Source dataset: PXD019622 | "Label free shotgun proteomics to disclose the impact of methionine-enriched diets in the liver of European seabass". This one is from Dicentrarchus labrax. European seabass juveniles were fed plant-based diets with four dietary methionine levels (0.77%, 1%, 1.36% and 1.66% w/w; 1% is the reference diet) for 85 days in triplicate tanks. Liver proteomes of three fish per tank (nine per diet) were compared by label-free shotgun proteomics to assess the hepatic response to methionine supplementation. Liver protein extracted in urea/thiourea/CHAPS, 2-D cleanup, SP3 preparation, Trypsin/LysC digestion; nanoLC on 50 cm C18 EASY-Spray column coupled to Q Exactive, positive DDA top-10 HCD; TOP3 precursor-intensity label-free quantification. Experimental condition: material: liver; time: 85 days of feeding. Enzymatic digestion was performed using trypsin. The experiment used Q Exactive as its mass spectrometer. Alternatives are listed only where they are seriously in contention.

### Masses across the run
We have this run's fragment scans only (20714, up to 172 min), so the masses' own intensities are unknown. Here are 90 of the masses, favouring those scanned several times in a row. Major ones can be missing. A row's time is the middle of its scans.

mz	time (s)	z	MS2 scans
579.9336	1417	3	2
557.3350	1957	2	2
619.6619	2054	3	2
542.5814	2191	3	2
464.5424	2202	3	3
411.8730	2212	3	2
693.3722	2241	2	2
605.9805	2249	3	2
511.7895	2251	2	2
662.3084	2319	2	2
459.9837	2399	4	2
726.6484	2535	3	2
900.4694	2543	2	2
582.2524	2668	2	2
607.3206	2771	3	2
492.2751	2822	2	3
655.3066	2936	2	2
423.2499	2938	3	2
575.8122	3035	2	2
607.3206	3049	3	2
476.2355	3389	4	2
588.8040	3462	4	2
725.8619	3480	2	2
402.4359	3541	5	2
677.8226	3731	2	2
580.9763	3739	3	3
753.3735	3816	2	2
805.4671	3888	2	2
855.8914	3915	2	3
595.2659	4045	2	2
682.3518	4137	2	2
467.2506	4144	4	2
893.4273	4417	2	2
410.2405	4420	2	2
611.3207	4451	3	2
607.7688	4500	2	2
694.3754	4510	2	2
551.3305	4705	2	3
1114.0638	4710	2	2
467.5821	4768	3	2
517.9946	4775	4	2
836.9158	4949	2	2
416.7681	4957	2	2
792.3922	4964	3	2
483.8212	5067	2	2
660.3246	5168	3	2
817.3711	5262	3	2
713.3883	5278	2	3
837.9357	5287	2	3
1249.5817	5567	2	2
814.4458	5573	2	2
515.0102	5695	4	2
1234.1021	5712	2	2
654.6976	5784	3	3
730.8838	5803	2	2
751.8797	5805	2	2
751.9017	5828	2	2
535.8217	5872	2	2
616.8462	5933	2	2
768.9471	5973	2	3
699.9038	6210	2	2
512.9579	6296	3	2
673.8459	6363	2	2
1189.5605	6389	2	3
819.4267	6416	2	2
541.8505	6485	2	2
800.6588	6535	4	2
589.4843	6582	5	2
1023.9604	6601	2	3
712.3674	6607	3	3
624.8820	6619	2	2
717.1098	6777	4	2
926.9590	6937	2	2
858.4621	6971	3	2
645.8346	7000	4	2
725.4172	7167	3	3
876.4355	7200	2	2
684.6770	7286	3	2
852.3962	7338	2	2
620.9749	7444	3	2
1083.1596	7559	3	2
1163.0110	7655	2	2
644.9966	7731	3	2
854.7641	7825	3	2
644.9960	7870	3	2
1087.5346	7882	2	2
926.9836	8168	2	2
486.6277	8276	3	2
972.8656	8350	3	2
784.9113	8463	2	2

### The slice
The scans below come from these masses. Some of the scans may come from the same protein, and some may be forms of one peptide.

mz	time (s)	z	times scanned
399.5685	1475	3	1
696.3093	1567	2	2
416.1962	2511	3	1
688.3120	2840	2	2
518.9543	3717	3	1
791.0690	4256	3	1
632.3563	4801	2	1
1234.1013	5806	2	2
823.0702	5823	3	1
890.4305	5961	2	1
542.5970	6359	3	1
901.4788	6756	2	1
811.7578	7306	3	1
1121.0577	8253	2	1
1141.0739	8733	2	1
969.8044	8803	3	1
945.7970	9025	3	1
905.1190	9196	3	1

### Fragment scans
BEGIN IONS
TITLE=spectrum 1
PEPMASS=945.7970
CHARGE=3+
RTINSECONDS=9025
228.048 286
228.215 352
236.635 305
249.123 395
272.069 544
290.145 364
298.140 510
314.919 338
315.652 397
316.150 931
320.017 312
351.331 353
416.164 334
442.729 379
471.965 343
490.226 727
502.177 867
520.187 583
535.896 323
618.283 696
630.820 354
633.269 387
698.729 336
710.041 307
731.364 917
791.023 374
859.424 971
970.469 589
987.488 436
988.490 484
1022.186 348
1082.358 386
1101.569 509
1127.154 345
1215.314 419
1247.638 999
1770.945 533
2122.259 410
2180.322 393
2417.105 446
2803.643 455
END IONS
Assignment: C[+57.0215]Q[-17.0265]FTLKPLSDC[+57.0215]VGVFLQQLQAEDR (40%)
Source protein: Calcium uniporter protein (mcu, A0A8C4E4K3), if the peptide is right
Fragment annotation: FT internal (249.123) | b2 (272.069) | y2 (290.145) | LSD-H2O internal (298.140) | LSD internal (316.150) | y4 (490.226) | b4-H2O (502.177) | b4 (520.187) | y5 (618.283) | b5 (633.269) | y6 (731.364) | y7 (859.424) | y8-NH3 (970.469) | y8 (987.488) | y8 M+1 (988.490) | y10 (1247.638)

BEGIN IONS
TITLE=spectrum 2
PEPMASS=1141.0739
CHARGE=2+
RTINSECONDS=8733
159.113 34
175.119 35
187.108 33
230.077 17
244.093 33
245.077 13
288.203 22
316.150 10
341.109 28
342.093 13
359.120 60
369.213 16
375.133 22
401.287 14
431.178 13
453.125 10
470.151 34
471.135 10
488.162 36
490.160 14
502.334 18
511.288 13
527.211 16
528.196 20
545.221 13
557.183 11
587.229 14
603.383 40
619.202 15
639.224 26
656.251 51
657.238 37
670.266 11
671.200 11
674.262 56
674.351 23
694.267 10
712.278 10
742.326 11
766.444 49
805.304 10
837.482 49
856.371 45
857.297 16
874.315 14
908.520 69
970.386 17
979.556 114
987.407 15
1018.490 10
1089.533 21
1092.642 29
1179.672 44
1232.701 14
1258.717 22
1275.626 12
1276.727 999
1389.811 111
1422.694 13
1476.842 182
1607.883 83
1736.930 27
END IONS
Assignment: SVEDNEMSLPSLAAAYTTILR (99%)
Source protein: GTP cyclohydrolase 1 (gch1, A0A8P4KT76)
Fragment annotation: a2 (159.113) | y1 (175.119) | b2 (187.108) | DN internal (230.077) | NE internal (244.093) | ED internal (245.077) | y2 (288.203) | b3 (316.150) | EDN-H2O internal (341.109) | EDN internal (359.120) | PSLA internal (369.213) | NEM internal (375.133) | y3 (401.287) | b4 (431.178) | EDNE internal (488.162) | DNEM internal (490.160) | y4 (502.334) | PSLAAA internal (511.288) | b5-H2O (527.211) | b5-NH3 (528.196) | b5 (545.221) | y5 (603.383) | b6-H2O (656.251) | b6-NH3 (657.238) | b6 (674.262) | y6 (766.444) | b7 (805.304) | y7 (837.482) | y8 (908.520) | y9 (979.556) | b9-H2O (987.407) | y10 (1092.642) | y11 (1179.672) | y12-H2O (1258.717) | y12 (1276.727) | y13 (1389.811) | y14 (1476.842) | y15 (1607.883) | y16 (1736.930)
Likely also present: SWDSLAEAFSVASAADALSNNR, 2+, precursor 1141.54. Ions: y10 (1018.490) | y11 (1089.533) | y13 (1275.626) | y14 (1422.694)

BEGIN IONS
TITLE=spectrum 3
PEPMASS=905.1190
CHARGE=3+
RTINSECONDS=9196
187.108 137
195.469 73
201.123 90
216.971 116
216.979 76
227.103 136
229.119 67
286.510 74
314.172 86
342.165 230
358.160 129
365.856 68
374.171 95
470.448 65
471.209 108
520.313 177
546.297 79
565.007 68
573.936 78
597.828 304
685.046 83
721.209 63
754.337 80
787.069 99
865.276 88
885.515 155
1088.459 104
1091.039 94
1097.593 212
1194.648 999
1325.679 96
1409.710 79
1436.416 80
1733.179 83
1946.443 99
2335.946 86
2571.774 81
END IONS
Assignment: SVLEDMEDSVLAVMPPDIAAEAAALR (60%)
Source protein: E3 ubiquitin-protein ligase HUWE1 (huwe1, A0A8C4I1S7), if the peptide is right
Fragment annotation: b2 (187.108) | LED internal (358.160) | y12++ (597.828) | y9 (885.515) | y11 (1097.593) | y12 (1194.648) | y13 (1325.679)

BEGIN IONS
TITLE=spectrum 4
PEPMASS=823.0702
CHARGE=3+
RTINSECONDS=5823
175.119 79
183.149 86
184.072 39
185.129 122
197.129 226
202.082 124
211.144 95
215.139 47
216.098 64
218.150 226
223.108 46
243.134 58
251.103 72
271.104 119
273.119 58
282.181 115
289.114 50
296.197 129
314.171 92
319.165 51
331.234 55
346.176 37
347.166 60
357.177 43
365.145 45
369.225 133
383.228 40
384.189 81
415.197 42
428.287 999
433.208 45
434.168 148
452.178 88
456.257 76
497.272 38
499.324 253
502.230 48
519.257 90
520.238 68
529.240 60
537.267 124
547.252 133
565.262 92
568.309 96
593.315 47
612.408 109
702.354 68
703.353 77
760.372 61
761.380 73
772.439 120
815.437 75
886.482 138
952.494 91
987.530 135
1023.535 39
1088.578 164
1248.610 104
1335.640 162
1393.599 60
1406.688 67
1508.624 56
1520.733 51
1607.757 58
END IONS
Assignment: YSNSLPVVSNASC[+57.0215]TTNC[+57.0215]LAPLAK (99%)
Source protein: Glyceraldehyde-3-phosphate dehydrogenase (A0A8C4DCF7)
Fragment annotation: LP-CO internal (183.149) | SN-H2O internal (184.072) | LA internal (185.129) | PV internal (197.129) | SN internal (202.082) | LP internal (211.144) | TN internal (216.098) | y2 (218.150) | a2 (223.108) | b2 (251.103) | SNS-H2O internal (271.104) | SNA internal (273.119) | LAP internal (282.181) | SNS internal (289.114) | PVV internal (296.197) | y3 (331.234) | b3 (365.145) | PVVS internal (383.228) | y4 (428.287) | b4-H2O (434.168) | b4 (452.178) | PVVSN internal (497.272) | y5 (499.324) | a5 (537.267) | b5-H2O (547.252) | b5 (565.262) | PVVSNA internal (568.309) | y6 (612.408) | b7 (761.380) | y7 (772.439) | y8 (886.482) | y9 (987.530) | y10 (1088.578) | y11 (1248.610) | y12 (1335.640) | y13 (1406.688) | y14 (1520.733) | y15 (1607.757)

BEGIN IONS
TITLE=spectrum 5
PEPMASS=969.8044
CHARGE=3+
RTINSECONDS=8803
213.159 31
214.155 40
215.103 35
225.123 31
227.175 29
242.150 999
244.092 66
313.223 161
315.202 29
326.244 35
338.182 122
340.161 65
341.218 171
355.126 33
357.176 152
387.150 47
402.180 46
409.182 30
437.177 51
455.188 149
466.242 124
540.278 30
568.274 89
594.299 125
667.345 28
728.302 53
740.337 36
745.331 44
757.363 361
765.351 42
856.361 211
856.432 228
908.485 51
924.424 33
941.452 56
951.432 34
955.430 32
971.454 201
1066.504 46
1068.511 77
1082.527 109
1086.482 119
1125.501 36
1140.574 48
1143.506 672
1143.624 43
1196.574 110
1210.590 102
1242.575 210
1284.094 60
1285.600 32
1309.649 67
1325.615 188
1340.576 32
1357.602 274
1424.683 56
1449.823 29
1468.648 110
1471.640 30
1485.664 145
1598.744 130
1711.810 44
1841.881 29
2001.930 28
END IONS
Assignment: AAVVPGGQDLC[+57.0215]QILQDVGDDVYQQYR (99%)
Source protein: E3 ubiquitin-protein ligase HUWE1 (huwe1, A0A8C4I1S7)
Fragment annotation: a3 (214.155) | DV internal (215.103) | IL internal (227.175) | b3 (242.150) | QD internal (244.092) | a4 (313.223) | y2 (338.182) | PGGQ internal (340.161) | b4 (341.218) | QDL internal (357.176) | DVGD internal (387.150) | LC[+57.0215]Q internal (402.180) | PGGQD internal (455.188) | y3 (466.242) | PGGQDL internal (568.274) | y4 (594.299) | y5-NH3 (740.337) | y5 (757.363) | y6 (856.432) | b10 (908.485) | y7 (971.454) | b11 (1068.511) | y8 (1086.482) | y9-H2O (1125.501) | y9 (1143.506) | b12 (1196.574) | y10 (1242.575) | y22++ (1284.094) | b13 (1309.649) | y11-NH3 (1340.576) | y11 (1357.602) | y12 (1485.664) | y13 (1598.744)

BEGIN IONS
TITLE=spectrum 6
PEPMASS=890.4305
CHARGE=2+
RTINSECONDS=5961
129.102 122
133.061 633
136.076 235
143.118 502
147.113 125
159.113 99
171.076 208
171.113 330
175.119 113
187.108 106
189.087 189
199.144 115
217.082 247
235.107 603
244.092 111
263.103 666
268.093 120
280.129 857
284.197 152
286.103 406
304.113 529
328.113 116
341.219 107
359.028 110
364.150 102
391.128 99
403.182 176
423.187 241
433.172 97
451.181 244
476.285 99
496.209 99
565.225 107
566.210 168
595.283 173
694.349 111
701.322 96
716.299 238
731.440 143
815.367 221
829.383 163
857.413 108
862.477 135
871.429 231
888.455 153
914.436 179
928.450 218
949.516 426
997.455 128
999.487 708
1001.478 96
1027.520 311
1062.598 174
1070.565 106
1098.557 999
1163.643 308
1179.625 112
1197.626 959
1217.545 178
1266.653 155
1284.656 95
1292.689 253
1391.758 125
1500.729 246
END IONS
Assignment: GILGYTEHQVVSTDFN (99%)
Source protein: Glyceraldehyde-3-phosphate dehydrogenase (A0A8C4DCF7)
Fragment annotation: y1 (133.061) | immonium Y (136.076) | a2 (143.118) | VS-CO internal (159.113) | ST-H2O internal (171.076) | b2 (171.113) | VS internal (187.108) | ST internal (189.087) | VV internal (199.144) | TD internal (217.082) | y2-NH3 (263.103) | y2 (280.129) | b3 (284.197) | STD-H2O internal (286.103) | STD internal (304.113) | b4 (341.219) | TDF internal (364.150) | VSTD internal (403.182) | GYTE internal (451.181) | y5-H2O (565.225) | y5-NH3 (566.210) | b8 (871.429) | b9 (999.487) | a10 (1070.565) | b10 (1098.557) | b11-H2O (1179.625) | b11 (1197.626) | b12-H2O (1266.653) | b12 (1284.656) | b14 (1500.729)

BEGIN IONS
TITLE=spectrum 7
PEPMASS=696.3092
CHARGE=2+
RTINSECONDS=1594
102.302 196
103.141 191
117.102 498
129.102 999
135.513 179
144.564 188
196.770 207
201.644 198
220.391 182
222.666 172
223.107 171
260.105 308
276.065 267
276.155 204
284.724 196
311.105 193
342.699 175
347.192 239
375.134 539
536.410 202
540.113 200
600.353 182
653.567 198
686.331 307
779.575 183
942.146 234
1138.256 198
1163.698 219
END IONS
Assignment: VC[+57.0215]DLM[+15.9949]AHMAAKE (85%)
Source protein: Glyceraldehyde-3-phosphate dehydrogenase (A0A8C4DCF7)
Fragment annotation: b2 (260.105) | y2 (276.155) | y3 (347.192) | b3 (375.134) | y6 (686.331)

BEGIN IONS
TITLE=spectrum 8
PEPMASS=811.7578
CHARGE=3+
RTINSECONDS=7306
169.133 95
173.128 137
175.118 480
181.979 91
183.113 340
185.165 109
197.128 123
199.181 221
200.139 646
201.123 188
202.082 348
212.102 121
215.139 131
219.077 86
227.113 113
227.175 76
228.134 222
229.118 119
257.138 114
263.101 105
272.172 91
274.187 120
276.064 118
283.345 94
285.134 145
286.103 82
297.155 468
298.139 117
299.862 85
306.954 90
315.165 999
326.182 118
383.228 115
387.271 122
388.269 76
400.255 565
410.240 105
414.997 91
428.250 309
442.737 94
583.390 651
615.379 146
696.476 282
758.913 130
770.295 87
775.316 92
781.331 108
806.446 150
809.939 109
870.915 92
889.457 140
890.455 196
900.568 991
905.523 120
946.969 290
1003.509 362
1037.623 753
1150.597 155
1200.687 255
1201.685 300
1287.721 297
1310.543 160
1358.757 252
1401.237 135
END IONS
Assignment: LSNIIDC[+57.0215]TGTASYHGFLPVLVR (99%)
Source protein: E3 ubiquitin-protein ligase HUWE1 (huwe1, A0A8C4I1S7)
Fragment annotation: PV-CO internal (169.133) | a2 (173.128) | y1 (175.118) | b2-H2O (183.113) | PV internal (197.128) | II-CO internal (199.181) | NI-CO internal (200.139) | b2 (201.123) | SN internal (202.082) | II internal (227.175) | NI internal (228.134) | ID internal (229.118) | y2 (274.187) | DC[+57.0215] internal (276.064) | b3-H2O (297.155) | b3-NH3 (298.139) | b3 (315.165) | y3 (387.271) | a4 (400.255) | b4-H2O (410.240) | b4 (428.250) | y5 (583.390) | y6 (696.476) | y14++ (758.913) | y16++ (889.457) | y8 (900.568) | y17++ (946.969) | y18++ (1003.509) | y9 (1037.623) | y10 (1200.687) | y10 M+1 (1201.685) | y11 (1287.721) | y12 (1358.757)

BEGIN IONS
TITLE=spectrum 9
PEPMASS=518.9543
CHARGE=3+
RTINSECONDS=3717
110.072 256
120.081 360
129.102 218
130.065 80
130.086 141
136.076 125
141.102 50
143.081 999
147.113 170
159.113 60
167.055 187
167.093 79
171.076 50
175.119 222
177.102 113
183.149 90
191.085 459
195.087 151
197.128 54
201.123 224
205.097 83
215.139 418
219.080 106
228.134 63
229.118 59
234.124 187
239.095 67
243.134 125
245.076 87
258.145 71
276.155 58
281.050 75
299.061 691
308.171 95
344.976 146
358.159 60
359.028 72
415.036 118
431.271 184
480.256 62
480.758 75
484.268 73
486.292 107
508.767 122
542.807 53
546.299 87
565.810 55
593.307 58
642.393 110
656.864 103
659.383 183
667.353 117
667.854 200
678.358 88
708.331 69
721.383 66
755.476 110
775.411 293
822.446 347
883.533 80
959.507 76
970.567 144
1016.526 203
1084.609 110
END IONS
Assignment: LEDLNSQLRPLEK (99%)
Source protein: Calcium uniporter protein (mcu, A0A8C4E4K3)
Fragment annotation: y1-H2O (129.102) | y1-NH3 (130.086) | y1 (147.113) | a2 (215.139) | b2 (243.134) | y2-H2O (258.145) | y2 (276.155) | b3 (358.159) | y4 (486.292) | y9++ (542.807) | y5 (642.393) | y11++ (656.864) | y12++ (721.383) | y6 (755.476) | y7 (883.533) | y8 (970.567) | y9 (1084.609)
Likely also present: SMGFIGHYLDQKR, 3+, precursor 517.93. Ions: y1 (175.119) | b2 (219.080) | y3 (431.271) | y4 (546.299) | y5 (659.383) | y6 (822.446) | y7 (959.507) | y8 (1016.526)

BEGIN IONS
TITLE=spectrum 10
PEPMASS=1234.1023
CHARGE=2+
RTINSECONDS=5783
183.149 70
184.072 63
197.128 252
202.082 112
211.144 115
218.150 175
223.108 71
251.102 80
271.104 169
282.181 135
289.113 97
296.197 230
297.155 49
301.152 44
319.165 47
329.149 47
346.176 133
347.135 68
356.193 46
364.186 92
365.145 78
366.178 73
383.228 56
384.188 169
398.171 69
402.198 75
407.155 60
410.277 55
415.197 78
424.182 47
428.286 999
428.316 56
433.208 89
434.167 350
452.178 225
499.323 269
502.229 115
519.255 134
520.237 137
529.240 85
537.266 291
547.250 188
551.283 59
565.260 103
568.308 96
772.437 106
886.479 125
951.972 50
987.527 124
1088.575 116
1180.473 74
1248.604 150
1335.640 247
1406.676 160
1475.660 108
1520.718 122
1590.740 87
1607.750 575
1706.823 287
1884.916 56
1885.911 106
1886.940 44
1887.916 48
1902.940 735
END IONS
Same neutral mass as scan 4, at another charge. The peaks in common include that scan's y8, y9, y10, y11, y12, y13, y14 and y15.
Assignment: YSNSLPVVSNASC[+57.0215]TTNC[+57.0215]LAPLAK (99%)
Source protein: Glyceraldehyde-3-phosphate dehydrogenase (A0A8C4DCF7)
Fragment annotation: LP-CO internal (183.149) | SN-H2O internal (184.072) | PV internal (197.128) | SN internal (202.082) | LP internal (211.144) | y2 (218.150) | a2 (223.108) | b2 (251.102) | SNS-H2O internal (271.104) | LAP internal (282.181) | SNS internal (289.113) | PVV internal (296.197) | VSN internal (301.152) | b3-H2O (347.135) | b3 (365.145) | PVVS internal (383.228) | SNSL internal (402.198) | y4-H2O (410.277) | a4 (424.182) | y4 (428.286) | b4-H2O (434.167) | b4 (452.178) | y5 (499.323) | a5 (537.266) | b5-H2O (547.250) | b5 (565.260) | PVVSNA internal (568.308) | y7 (772.437) | y8 (886.479) | y18++ (951.972) | y9 (987.527) | y10 (1088.575) | y11 (1248.604) | y12 (1335.640) | y13 (1406.676) | y14 (1520.718) | y15 (1607.750) | y16 (1706.823) | y18-H2O (1884.916) | y18-NH3 (1885.911) | y18 (1902.940)

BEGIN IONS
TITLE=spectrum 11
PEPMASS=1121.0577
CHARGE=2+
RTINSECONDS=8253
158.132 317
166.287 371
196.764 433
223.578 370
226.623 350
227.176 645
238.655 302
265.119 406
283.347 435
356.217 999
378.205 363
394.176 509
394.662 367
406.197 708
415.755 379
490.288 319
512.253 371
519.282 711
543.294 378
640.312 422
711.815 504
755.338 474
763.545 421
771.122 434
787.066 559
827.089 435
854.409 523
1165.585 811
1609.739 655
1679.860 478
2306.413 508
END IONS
Assignment: IIEYIGEEEPTLVDFVC[+57.0215]SK (99%)
Source protein: RNA binding motif protein 25a (rbm25a, A0A8C4EVP1)
Fragment annotation: b2 (227.176) | b3 (356.217) | y3 (394.176) | IEY internal (406.197) | b4 (519.282) | y5 (640.312) | y6 (755.338) | y7 (854.409) | y10 (1165.585) | y14 (1609.739)

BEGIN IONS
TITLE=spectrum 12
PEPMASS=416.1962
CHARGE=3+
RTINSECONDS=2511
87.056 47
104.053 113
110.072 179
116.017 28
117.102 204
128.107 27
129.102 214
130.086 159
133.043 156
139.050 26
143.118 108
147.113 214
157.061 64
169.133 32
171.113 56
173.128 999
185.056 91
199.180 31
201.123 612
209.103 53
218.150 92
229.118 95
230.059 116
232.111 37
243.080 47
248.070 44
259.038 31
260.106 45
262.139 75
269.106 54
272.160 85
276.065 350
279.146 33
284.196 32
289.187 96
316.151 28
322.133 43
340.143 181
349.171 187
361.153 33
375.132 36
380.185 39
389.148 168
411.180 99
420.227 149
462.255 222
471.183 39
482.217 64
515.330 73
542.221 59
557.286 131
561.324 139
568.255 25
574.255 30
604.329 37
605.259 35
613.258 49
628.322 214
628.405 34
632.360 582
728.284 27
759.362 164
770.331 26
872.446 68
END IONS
Assignment: VC[+57.0215]DLMAHMAAK (99%)
Source protein: Glyceraldehyde-3-phosphate dehydrogenase (A0A8C4DCF7)
Fragment annotation: immonium M (104.053) | immonium H (110.072) | y1-H2O (129.102) | y1-NH3 (130.086) | immonium C(cam) (133.043) | y1 (147.113) | y2-NH3 (201.123) | y2 (218.150) | a2 (232.111) | b2 (260.106) | y3-NH3 (272.160) | y5++ (279.146) | y3 (289.187) | MAH internal (340.143) | b3 (375.132) | y7++ (380.185) | C[+57.0215]DL internal (389.148) | AHMA internal (411.180) | y4 (420.227) | MAHM internal (471.183) | y5 (557.286) | y10++ (574.255) | y6 (628.322) | y7 (759.362) | y8 (872.446)
Likely also present: SLAVLSDK, 2+, precursor 416.74. Ions: y2 (262.139) | y3 (349.171) | y4 (462.255) | y5 (561.324) | y6 (632.360)

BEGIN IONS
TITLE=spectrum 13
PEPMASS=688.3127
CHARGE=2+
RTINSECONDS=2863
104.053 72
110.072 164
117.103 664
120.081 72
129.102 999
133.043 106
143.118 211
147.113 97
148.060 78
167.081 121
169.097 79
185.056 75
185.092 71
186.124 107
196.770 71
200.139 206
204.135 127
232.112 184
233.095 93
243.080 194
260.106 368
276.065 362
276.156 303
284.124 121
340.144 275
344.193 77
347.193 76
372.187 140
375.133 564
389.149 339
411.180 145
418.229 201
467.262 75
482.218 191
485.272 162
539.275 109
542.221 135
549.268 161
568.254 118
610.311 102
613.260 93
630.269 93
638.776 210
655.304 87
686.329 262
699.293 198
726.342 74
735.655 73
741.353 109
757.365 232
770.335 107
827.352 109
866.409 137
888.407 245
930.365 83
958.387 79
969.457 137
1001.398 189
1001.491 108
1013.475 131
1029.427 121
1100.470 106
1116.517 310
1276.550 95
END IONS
Against scan 7, this peptide measures about 15.99 Da lighter. The peaks in common include scan 7's b2, b3, y2, y3 and y6.
Assignment: VC[+57.0215]DLMAHMAAKE (99%)
Source protein: Glyceraldehyde-3-phosphate dehydrogenase (A0A8C4DCF7)
Fragment annotation: immonium M (104.053) | immonium H (110.072) | immonium C(cam) (133.043) | y1 (148.060) | a2 (232.112) | b2 (260.106) | y2 (276.156) | MAH internal (340.144) | y3 (347.193) | b3 (375.133) | C[+57.0215]DL internal (389.149) | AHMA internal (411.180) | y4 (418.229) | y5 (549.268) | y11-NH3++ (630.269) | y11++ (638.776) | y6 (686.329) | y7 (757.365) | b7 (827.352) | y8 (888.407) | b8 (958.387) | y9 (1001.491) | b9 (1029.427) | b10 (1100.470) | y10 (1116.517) | y11 (1276.550)

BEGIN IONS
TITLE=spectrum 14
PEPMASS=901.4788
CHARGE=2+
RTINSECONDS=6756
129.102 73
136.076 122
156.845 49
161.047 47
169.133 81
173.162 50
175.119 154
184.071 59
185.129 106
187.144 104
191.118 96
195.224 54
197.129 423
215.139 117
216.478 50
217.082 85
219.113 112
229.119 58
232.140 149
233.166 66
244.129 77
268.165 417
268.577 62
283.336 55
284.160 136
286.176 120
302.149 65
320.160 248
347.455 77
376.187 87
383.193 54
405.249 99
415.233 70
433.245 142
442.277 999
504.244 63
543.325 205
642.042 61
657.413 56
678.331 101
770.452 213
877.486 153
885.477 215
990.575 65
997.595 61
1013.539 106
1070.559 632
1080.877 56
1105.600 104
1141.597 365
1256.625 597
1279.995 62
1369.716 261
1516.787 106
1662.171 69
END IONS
Assignment: ITAFLDAGQDNLTPLGR (99%)
Source protein: Serine/threonine-protein phosphatase 4 regulatory subunit 1-like (PPP4R1L, E6ZF25)
Fragment annotation: y1 (175.119) | a2 (187.144) | AF-CO internal (191.118) | b2-H2O (197.129) | b2 (215.139) | AF internal (219.113) | LD internal (229.119) | y2 (232.140) | b3-H2O (268.165) | b3 (286.176) | TAF-H2O internal (302.149) | TAF internal (320.160) | FLD internal (376.187) | a4 (405.249) | b4-H2O (415.233) | b4 (433.245) | y4 (442.277) | y5 (543.325) | y7 (770.452) | y8 (885.477) | y9 (1013.539) | y10 (1070.559) | y11 (1141.597) | y12 (1256.625) | y13 (1369.716) | y14 (1516.787)

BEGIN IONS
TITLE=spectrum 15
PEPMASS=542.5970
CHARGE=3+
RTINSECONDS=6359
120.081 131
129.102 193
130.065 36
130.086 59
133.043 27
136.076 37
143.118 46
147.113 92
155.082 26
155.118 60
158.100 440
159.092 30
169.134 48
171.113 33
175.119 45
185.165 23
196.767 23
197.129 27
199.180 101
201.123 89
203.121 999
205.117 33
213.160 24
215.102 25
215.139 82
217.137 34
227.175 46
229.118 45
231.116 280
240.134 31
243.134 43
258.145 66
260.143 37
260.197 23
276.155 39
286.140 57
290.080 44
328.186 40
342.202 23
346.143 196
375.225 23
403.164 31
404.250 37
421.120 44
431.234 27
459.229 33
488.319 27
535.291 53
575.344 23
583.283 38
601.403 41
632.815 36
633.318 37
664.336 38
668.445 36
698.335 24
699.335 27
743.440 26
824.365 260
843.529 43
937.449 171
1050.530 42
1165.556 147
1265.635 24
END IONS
Assignment: MVMVDLLC[+57.0215]EMKEK (99%)
Source protein: Zgc:152830 (zgc:152830, A0A8C4IL49)
Fragment annotation: y1-H2O (129.102) | y1-NH3 (130.086) | immonium C(cam) (133.043) | y1 (147.113) | LL-CO internal (199.180) | DL-CO internal (201.123) | a2 (203.121) | VD internal (215.102) | LL internal (227.175) | DL internal (229.118) | b2 (231.116) | y2-H2O (258.145) | MK internal (260.143) | y2 (276.155) | C[+57.0215]E internal (290.080) | VDL internal (328.186) | DLL internal (342.202) | MVD internal (346.143) | LC[+57.0215]E internal (403.164) | y3 (404.250) | C[+57.0215]EM internal (421.120) | MVDL internal (459.229) | y4 (535.291) | y9++ (583.283) | y10++ (632.815) | y10++ M+1 (633.318) | y5 (664.336) | y11++ (698.335) | y6 (824.365) | y7 (937.449) | y8 (1050.530) | y9 (1165.556)

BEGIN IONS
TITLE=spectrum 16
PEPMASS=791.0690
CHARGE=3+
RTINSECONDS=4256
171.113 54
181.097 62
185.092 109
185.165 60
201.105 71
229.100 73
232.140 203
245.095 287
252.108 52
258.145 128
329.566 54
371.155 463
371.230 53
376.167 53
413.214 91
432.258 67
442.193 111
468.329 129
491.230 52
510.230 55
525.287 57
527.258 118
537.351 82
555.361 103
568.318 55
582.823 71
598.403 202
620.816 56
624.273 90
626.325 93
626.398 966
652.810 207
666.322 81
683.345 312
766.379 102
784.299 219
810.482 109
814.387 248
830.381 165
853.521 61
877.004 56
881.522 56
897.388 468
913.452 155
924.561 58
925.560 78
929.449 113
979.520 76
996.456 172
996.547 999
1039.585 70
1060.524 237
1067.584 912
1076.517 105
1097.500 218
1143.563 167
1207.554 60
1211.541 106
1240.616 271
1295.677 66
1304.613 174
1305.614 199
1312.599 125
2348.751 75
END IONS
Assignment: RVVISAPSADAPMFVM[+15.9949]GVNHEK (85%); RVVISAPSADAPM[+15.9949]FVMGVNHEK (15%)
Source protein: Glyceraldehyde-3-phosphate dehydrogenase (A0A8C4DCF7)
Fragment annotation, assuming the first: PS internal (185.092) | PM-CO internal (201.105) | PM internal (229.100) | NH internal (252.108) | y2-H2O (258.145) | PSAD internal (371.155) | VISA internal (371.230) | PMF internal (376.167) | y3 (413.214) | b9-H2O++ (432.258) | PSADA internal (442.193) | b4 (468.329) | y4-NH3 (510.230) | b11-H2O++ (525.287) | y4 (527.258) | b5-H2O (537.351) | b5 (555.361) | b12++ (582.823) | a6 (598.403) | y5 (626.325) | b6 (626.398) | y11++ (652.810) | y6-NH3 (666.322) | y6 (683.345) | y7-CH4SO (766.379) | b8 (810.482) | y7 (830.381) | a9 (853.521) | b9 (881.522) | y8 (929.449) | b10-NH3 (979.520) | b10 (996.547) | a11 (1039.585) | b11 (1067.584) | y9 (1076.517) | y10-CH4SO (1143.563) | y10 (1207.554) | y11-CH4SO (1240.616) | b13 (1295.677) | y11 (1304.613) | y11 M+1 (1305.614)

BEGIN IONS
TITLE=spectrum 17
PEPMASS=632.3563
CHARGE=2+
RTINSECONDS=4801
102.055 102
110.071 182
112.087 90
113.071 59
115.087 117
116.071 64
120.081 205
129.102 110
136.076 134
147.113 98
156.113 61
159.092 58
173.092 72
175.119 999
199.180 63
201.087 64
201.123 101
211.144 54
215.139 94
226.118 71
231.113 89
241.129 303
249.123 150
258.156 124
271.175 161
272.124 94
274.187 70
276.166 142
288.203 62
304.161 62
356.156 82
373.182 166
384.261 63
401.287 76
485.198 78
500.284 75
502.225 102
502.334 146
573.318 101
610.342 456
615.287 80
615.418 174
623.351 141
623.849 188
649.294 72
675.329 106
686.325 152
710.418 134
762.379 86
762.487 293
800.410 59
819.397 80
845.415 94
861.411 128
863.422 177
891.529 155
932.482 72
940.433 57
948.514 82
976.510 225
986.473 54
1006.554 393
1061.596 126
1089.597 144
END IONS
Assignment: TRDEFLTLIR (99%)
Source protein: GTP cyclohydrolase 1 (gch1, A0A8P4KT76)
Fragment annotation: immonium E (102.055) | immonium R-NH3 (112.087) | immonium F (120.081) | y1 (175.119) | LT internal (215.139) | b2-NH3 (241.129) | b2 (258.156) | y2-NH3 (271.175) | y2 (288.203) | b3-NH3 (356.156) | b3 (373.182) | y3-NH3 (384.261) | y3 (401.287) | b4-NH3 (485.198) | b4 (502.225) | y4 (502.334) | y9-NH3++ (573.318) | y5 (615.418) | precursor-H2O++ (623.351) | precursor-NH3++ (623.849) | b5 (649.294) | b6 (762.379) | y6 (762.487) | b7-H2O (845.415) | b7 (863.422) | y7 (891.529) | a8 (948.514) | b8 (976.510) | y8 (1006.554) | a9 (1061.596) | b9 (1089.597)

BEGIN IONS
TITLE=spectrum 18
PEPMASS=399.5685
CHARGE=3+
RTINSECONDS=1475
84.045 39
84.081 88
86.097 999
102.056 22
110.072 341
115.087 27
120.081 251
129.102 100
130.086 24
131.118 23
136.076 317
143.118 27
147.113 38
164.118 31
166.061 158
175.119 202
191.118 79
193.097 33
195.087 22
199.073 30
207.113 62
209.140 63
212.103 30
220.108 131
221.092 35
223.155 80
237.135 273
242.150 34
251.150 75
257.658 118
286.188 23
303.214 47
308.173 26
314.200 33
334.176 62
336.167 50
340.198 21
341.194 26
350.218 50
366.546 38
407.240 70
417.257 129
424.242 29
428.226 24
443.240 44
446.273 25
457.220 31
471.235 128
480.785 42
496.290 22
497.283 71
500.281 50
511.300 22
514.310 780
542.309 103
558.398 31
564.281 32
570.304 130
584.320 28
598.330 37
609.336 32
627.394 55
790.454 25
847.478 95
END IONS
Assignment: VHIGYLPNKR (99%)
Source protein: GTP cyclohydrolase 1 (gch1, A0A8P4KT76)
Fragment annotation: immonium K-NH3 (84.081) | immonium L/I (86.097) | immonium H (110.072) | immonium Y (136.076) | y1 (175.119) | GY-CO internal (193.097) | a2 (209.140) | PN internal (212.103) | GY internal (221.092) | HI-CO internal (223.155) | b2 (237.135) | HI internal (251.150) | y4++ (257.658) | y2-NH3 (286.188) | y2 (303.214) | HIG internal (308.173) | y5++ (314.200) | IGY internal (334.176) | PNK internal (340.198) | b3 (350.218) | y9+++ (366.546) | b4 (407.240) | y3 (417.257) | y7++ (424.242) | HIGY internal (471.235) | y8++ (480.785) | y4-NH3 (497.283) | y4 (514.310) | a5 (542.309) | b5 (570.304) | y5 (627.394) | y6 (790.454) | y7 (847.478)

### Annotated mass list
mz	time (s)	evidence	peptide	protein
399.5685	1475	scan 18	VHIGYLPNKR	gch1
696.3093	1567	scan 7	VC[+57.0215]DLM[+15.9949]AHMAAKE	Glyceraldehyde-3-phosphate dehydrogenase (A0A8C4DCF7)
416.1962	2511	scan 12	VC[+57.0215]DLMAHMAAK	Glyceraldehyde-3-phosphate dehydrogenase (A0A8C4DCF7)
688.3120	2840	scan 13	VC[+57.0215]DLMAHMAAKE	Glyceraldehyde-3-phosphate dehydrogenase (A0A8C4DCF7)
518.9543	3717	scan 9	LEDLNSQLRPLEK	mcu
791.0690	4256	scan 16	RVVISAPSADAPMFVM[+15.9949]GVNHEK (site uncertain)	Glyceraldehyde-3-phosphate dehydrogenase (A0A8C4DCF7)
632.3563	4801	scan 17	TRDEFLTLIR	gch1
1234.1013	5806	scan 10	YSNSLPVVSNASC[+57.0215]TTNC[+57.0215]LAPLAK	Glyceraldehyde-3-phosphate dehydrogenase (A0A8C4DCF7)
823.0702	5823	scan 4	YSNSLPVVSNASC[+57.0215]TTNC[+57.0215]LAPLAK	Glyceraldehyde-3-phosphate dehydrogenase (A0A8C4DCF7)
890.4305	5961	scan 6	GILGYTEHQVVSTDFN	Glyceraldehyde-3-phosphate dehydrogenase (A0A8C4DCF7)
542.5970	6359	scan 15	MVMVDLLC[+57.0215]EMKEK	Zgc:152830 (A0A8C4IL49)
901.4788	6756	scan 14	ITAFLDAGQDNLTPLGR	PPP4R1L
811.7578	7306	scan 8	LSNIIDC[+57.0215]TGTASYHGFLPVLVR	huwe1
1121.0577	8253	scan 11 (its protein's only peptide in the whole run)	IIEYIGEEEPTLVDFVC[+57.0215]SK	rbm25a (rests on one peptide)
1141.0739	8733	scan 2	SVEDNEMSLPSLAAAYTTILR	gch1
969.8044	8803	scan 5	AAVVPGGQDLC[+57.0215]QILQDVGDDVYQQYR	huwe1
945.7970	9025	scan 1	C[+57.0215]Q[-17.0265]FTLKPLSDC[+57.0215]VGVFLQQLQAEDR (only a guess)	mcu, if the peptide is right
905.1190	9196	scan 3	SVLEDMEDSVLAVMPPDIAAEAAALR (uncertain)	huwe1, if the peptide is right

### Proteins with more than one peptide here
- Scans 2, 17 and 18: 3 peptides of GTP cyclohydrolase 1 (gch1, A0A8P4KT76). These scans cover residues 72-92, 164-173 and 252-261 of its 262 residues.
- Scans 4, 6, 7, 10, 12, 13 and 16: 5 peptides of Glyceraldehyde-3-phosphate dehydrogenase (A0A8C4DCF7). These scans cover residues 147-191, 301-316 and 353-364 of its 364 residues.
- Scans 5 and 8: 2 peptides of E3 ubiquitin-protein ligase HUWE1 (huwe1, A0A8C4I1S7). These scans cover residues 344-365 and 2055-2080 of its 4576 residues. Scan 3 may belong here too.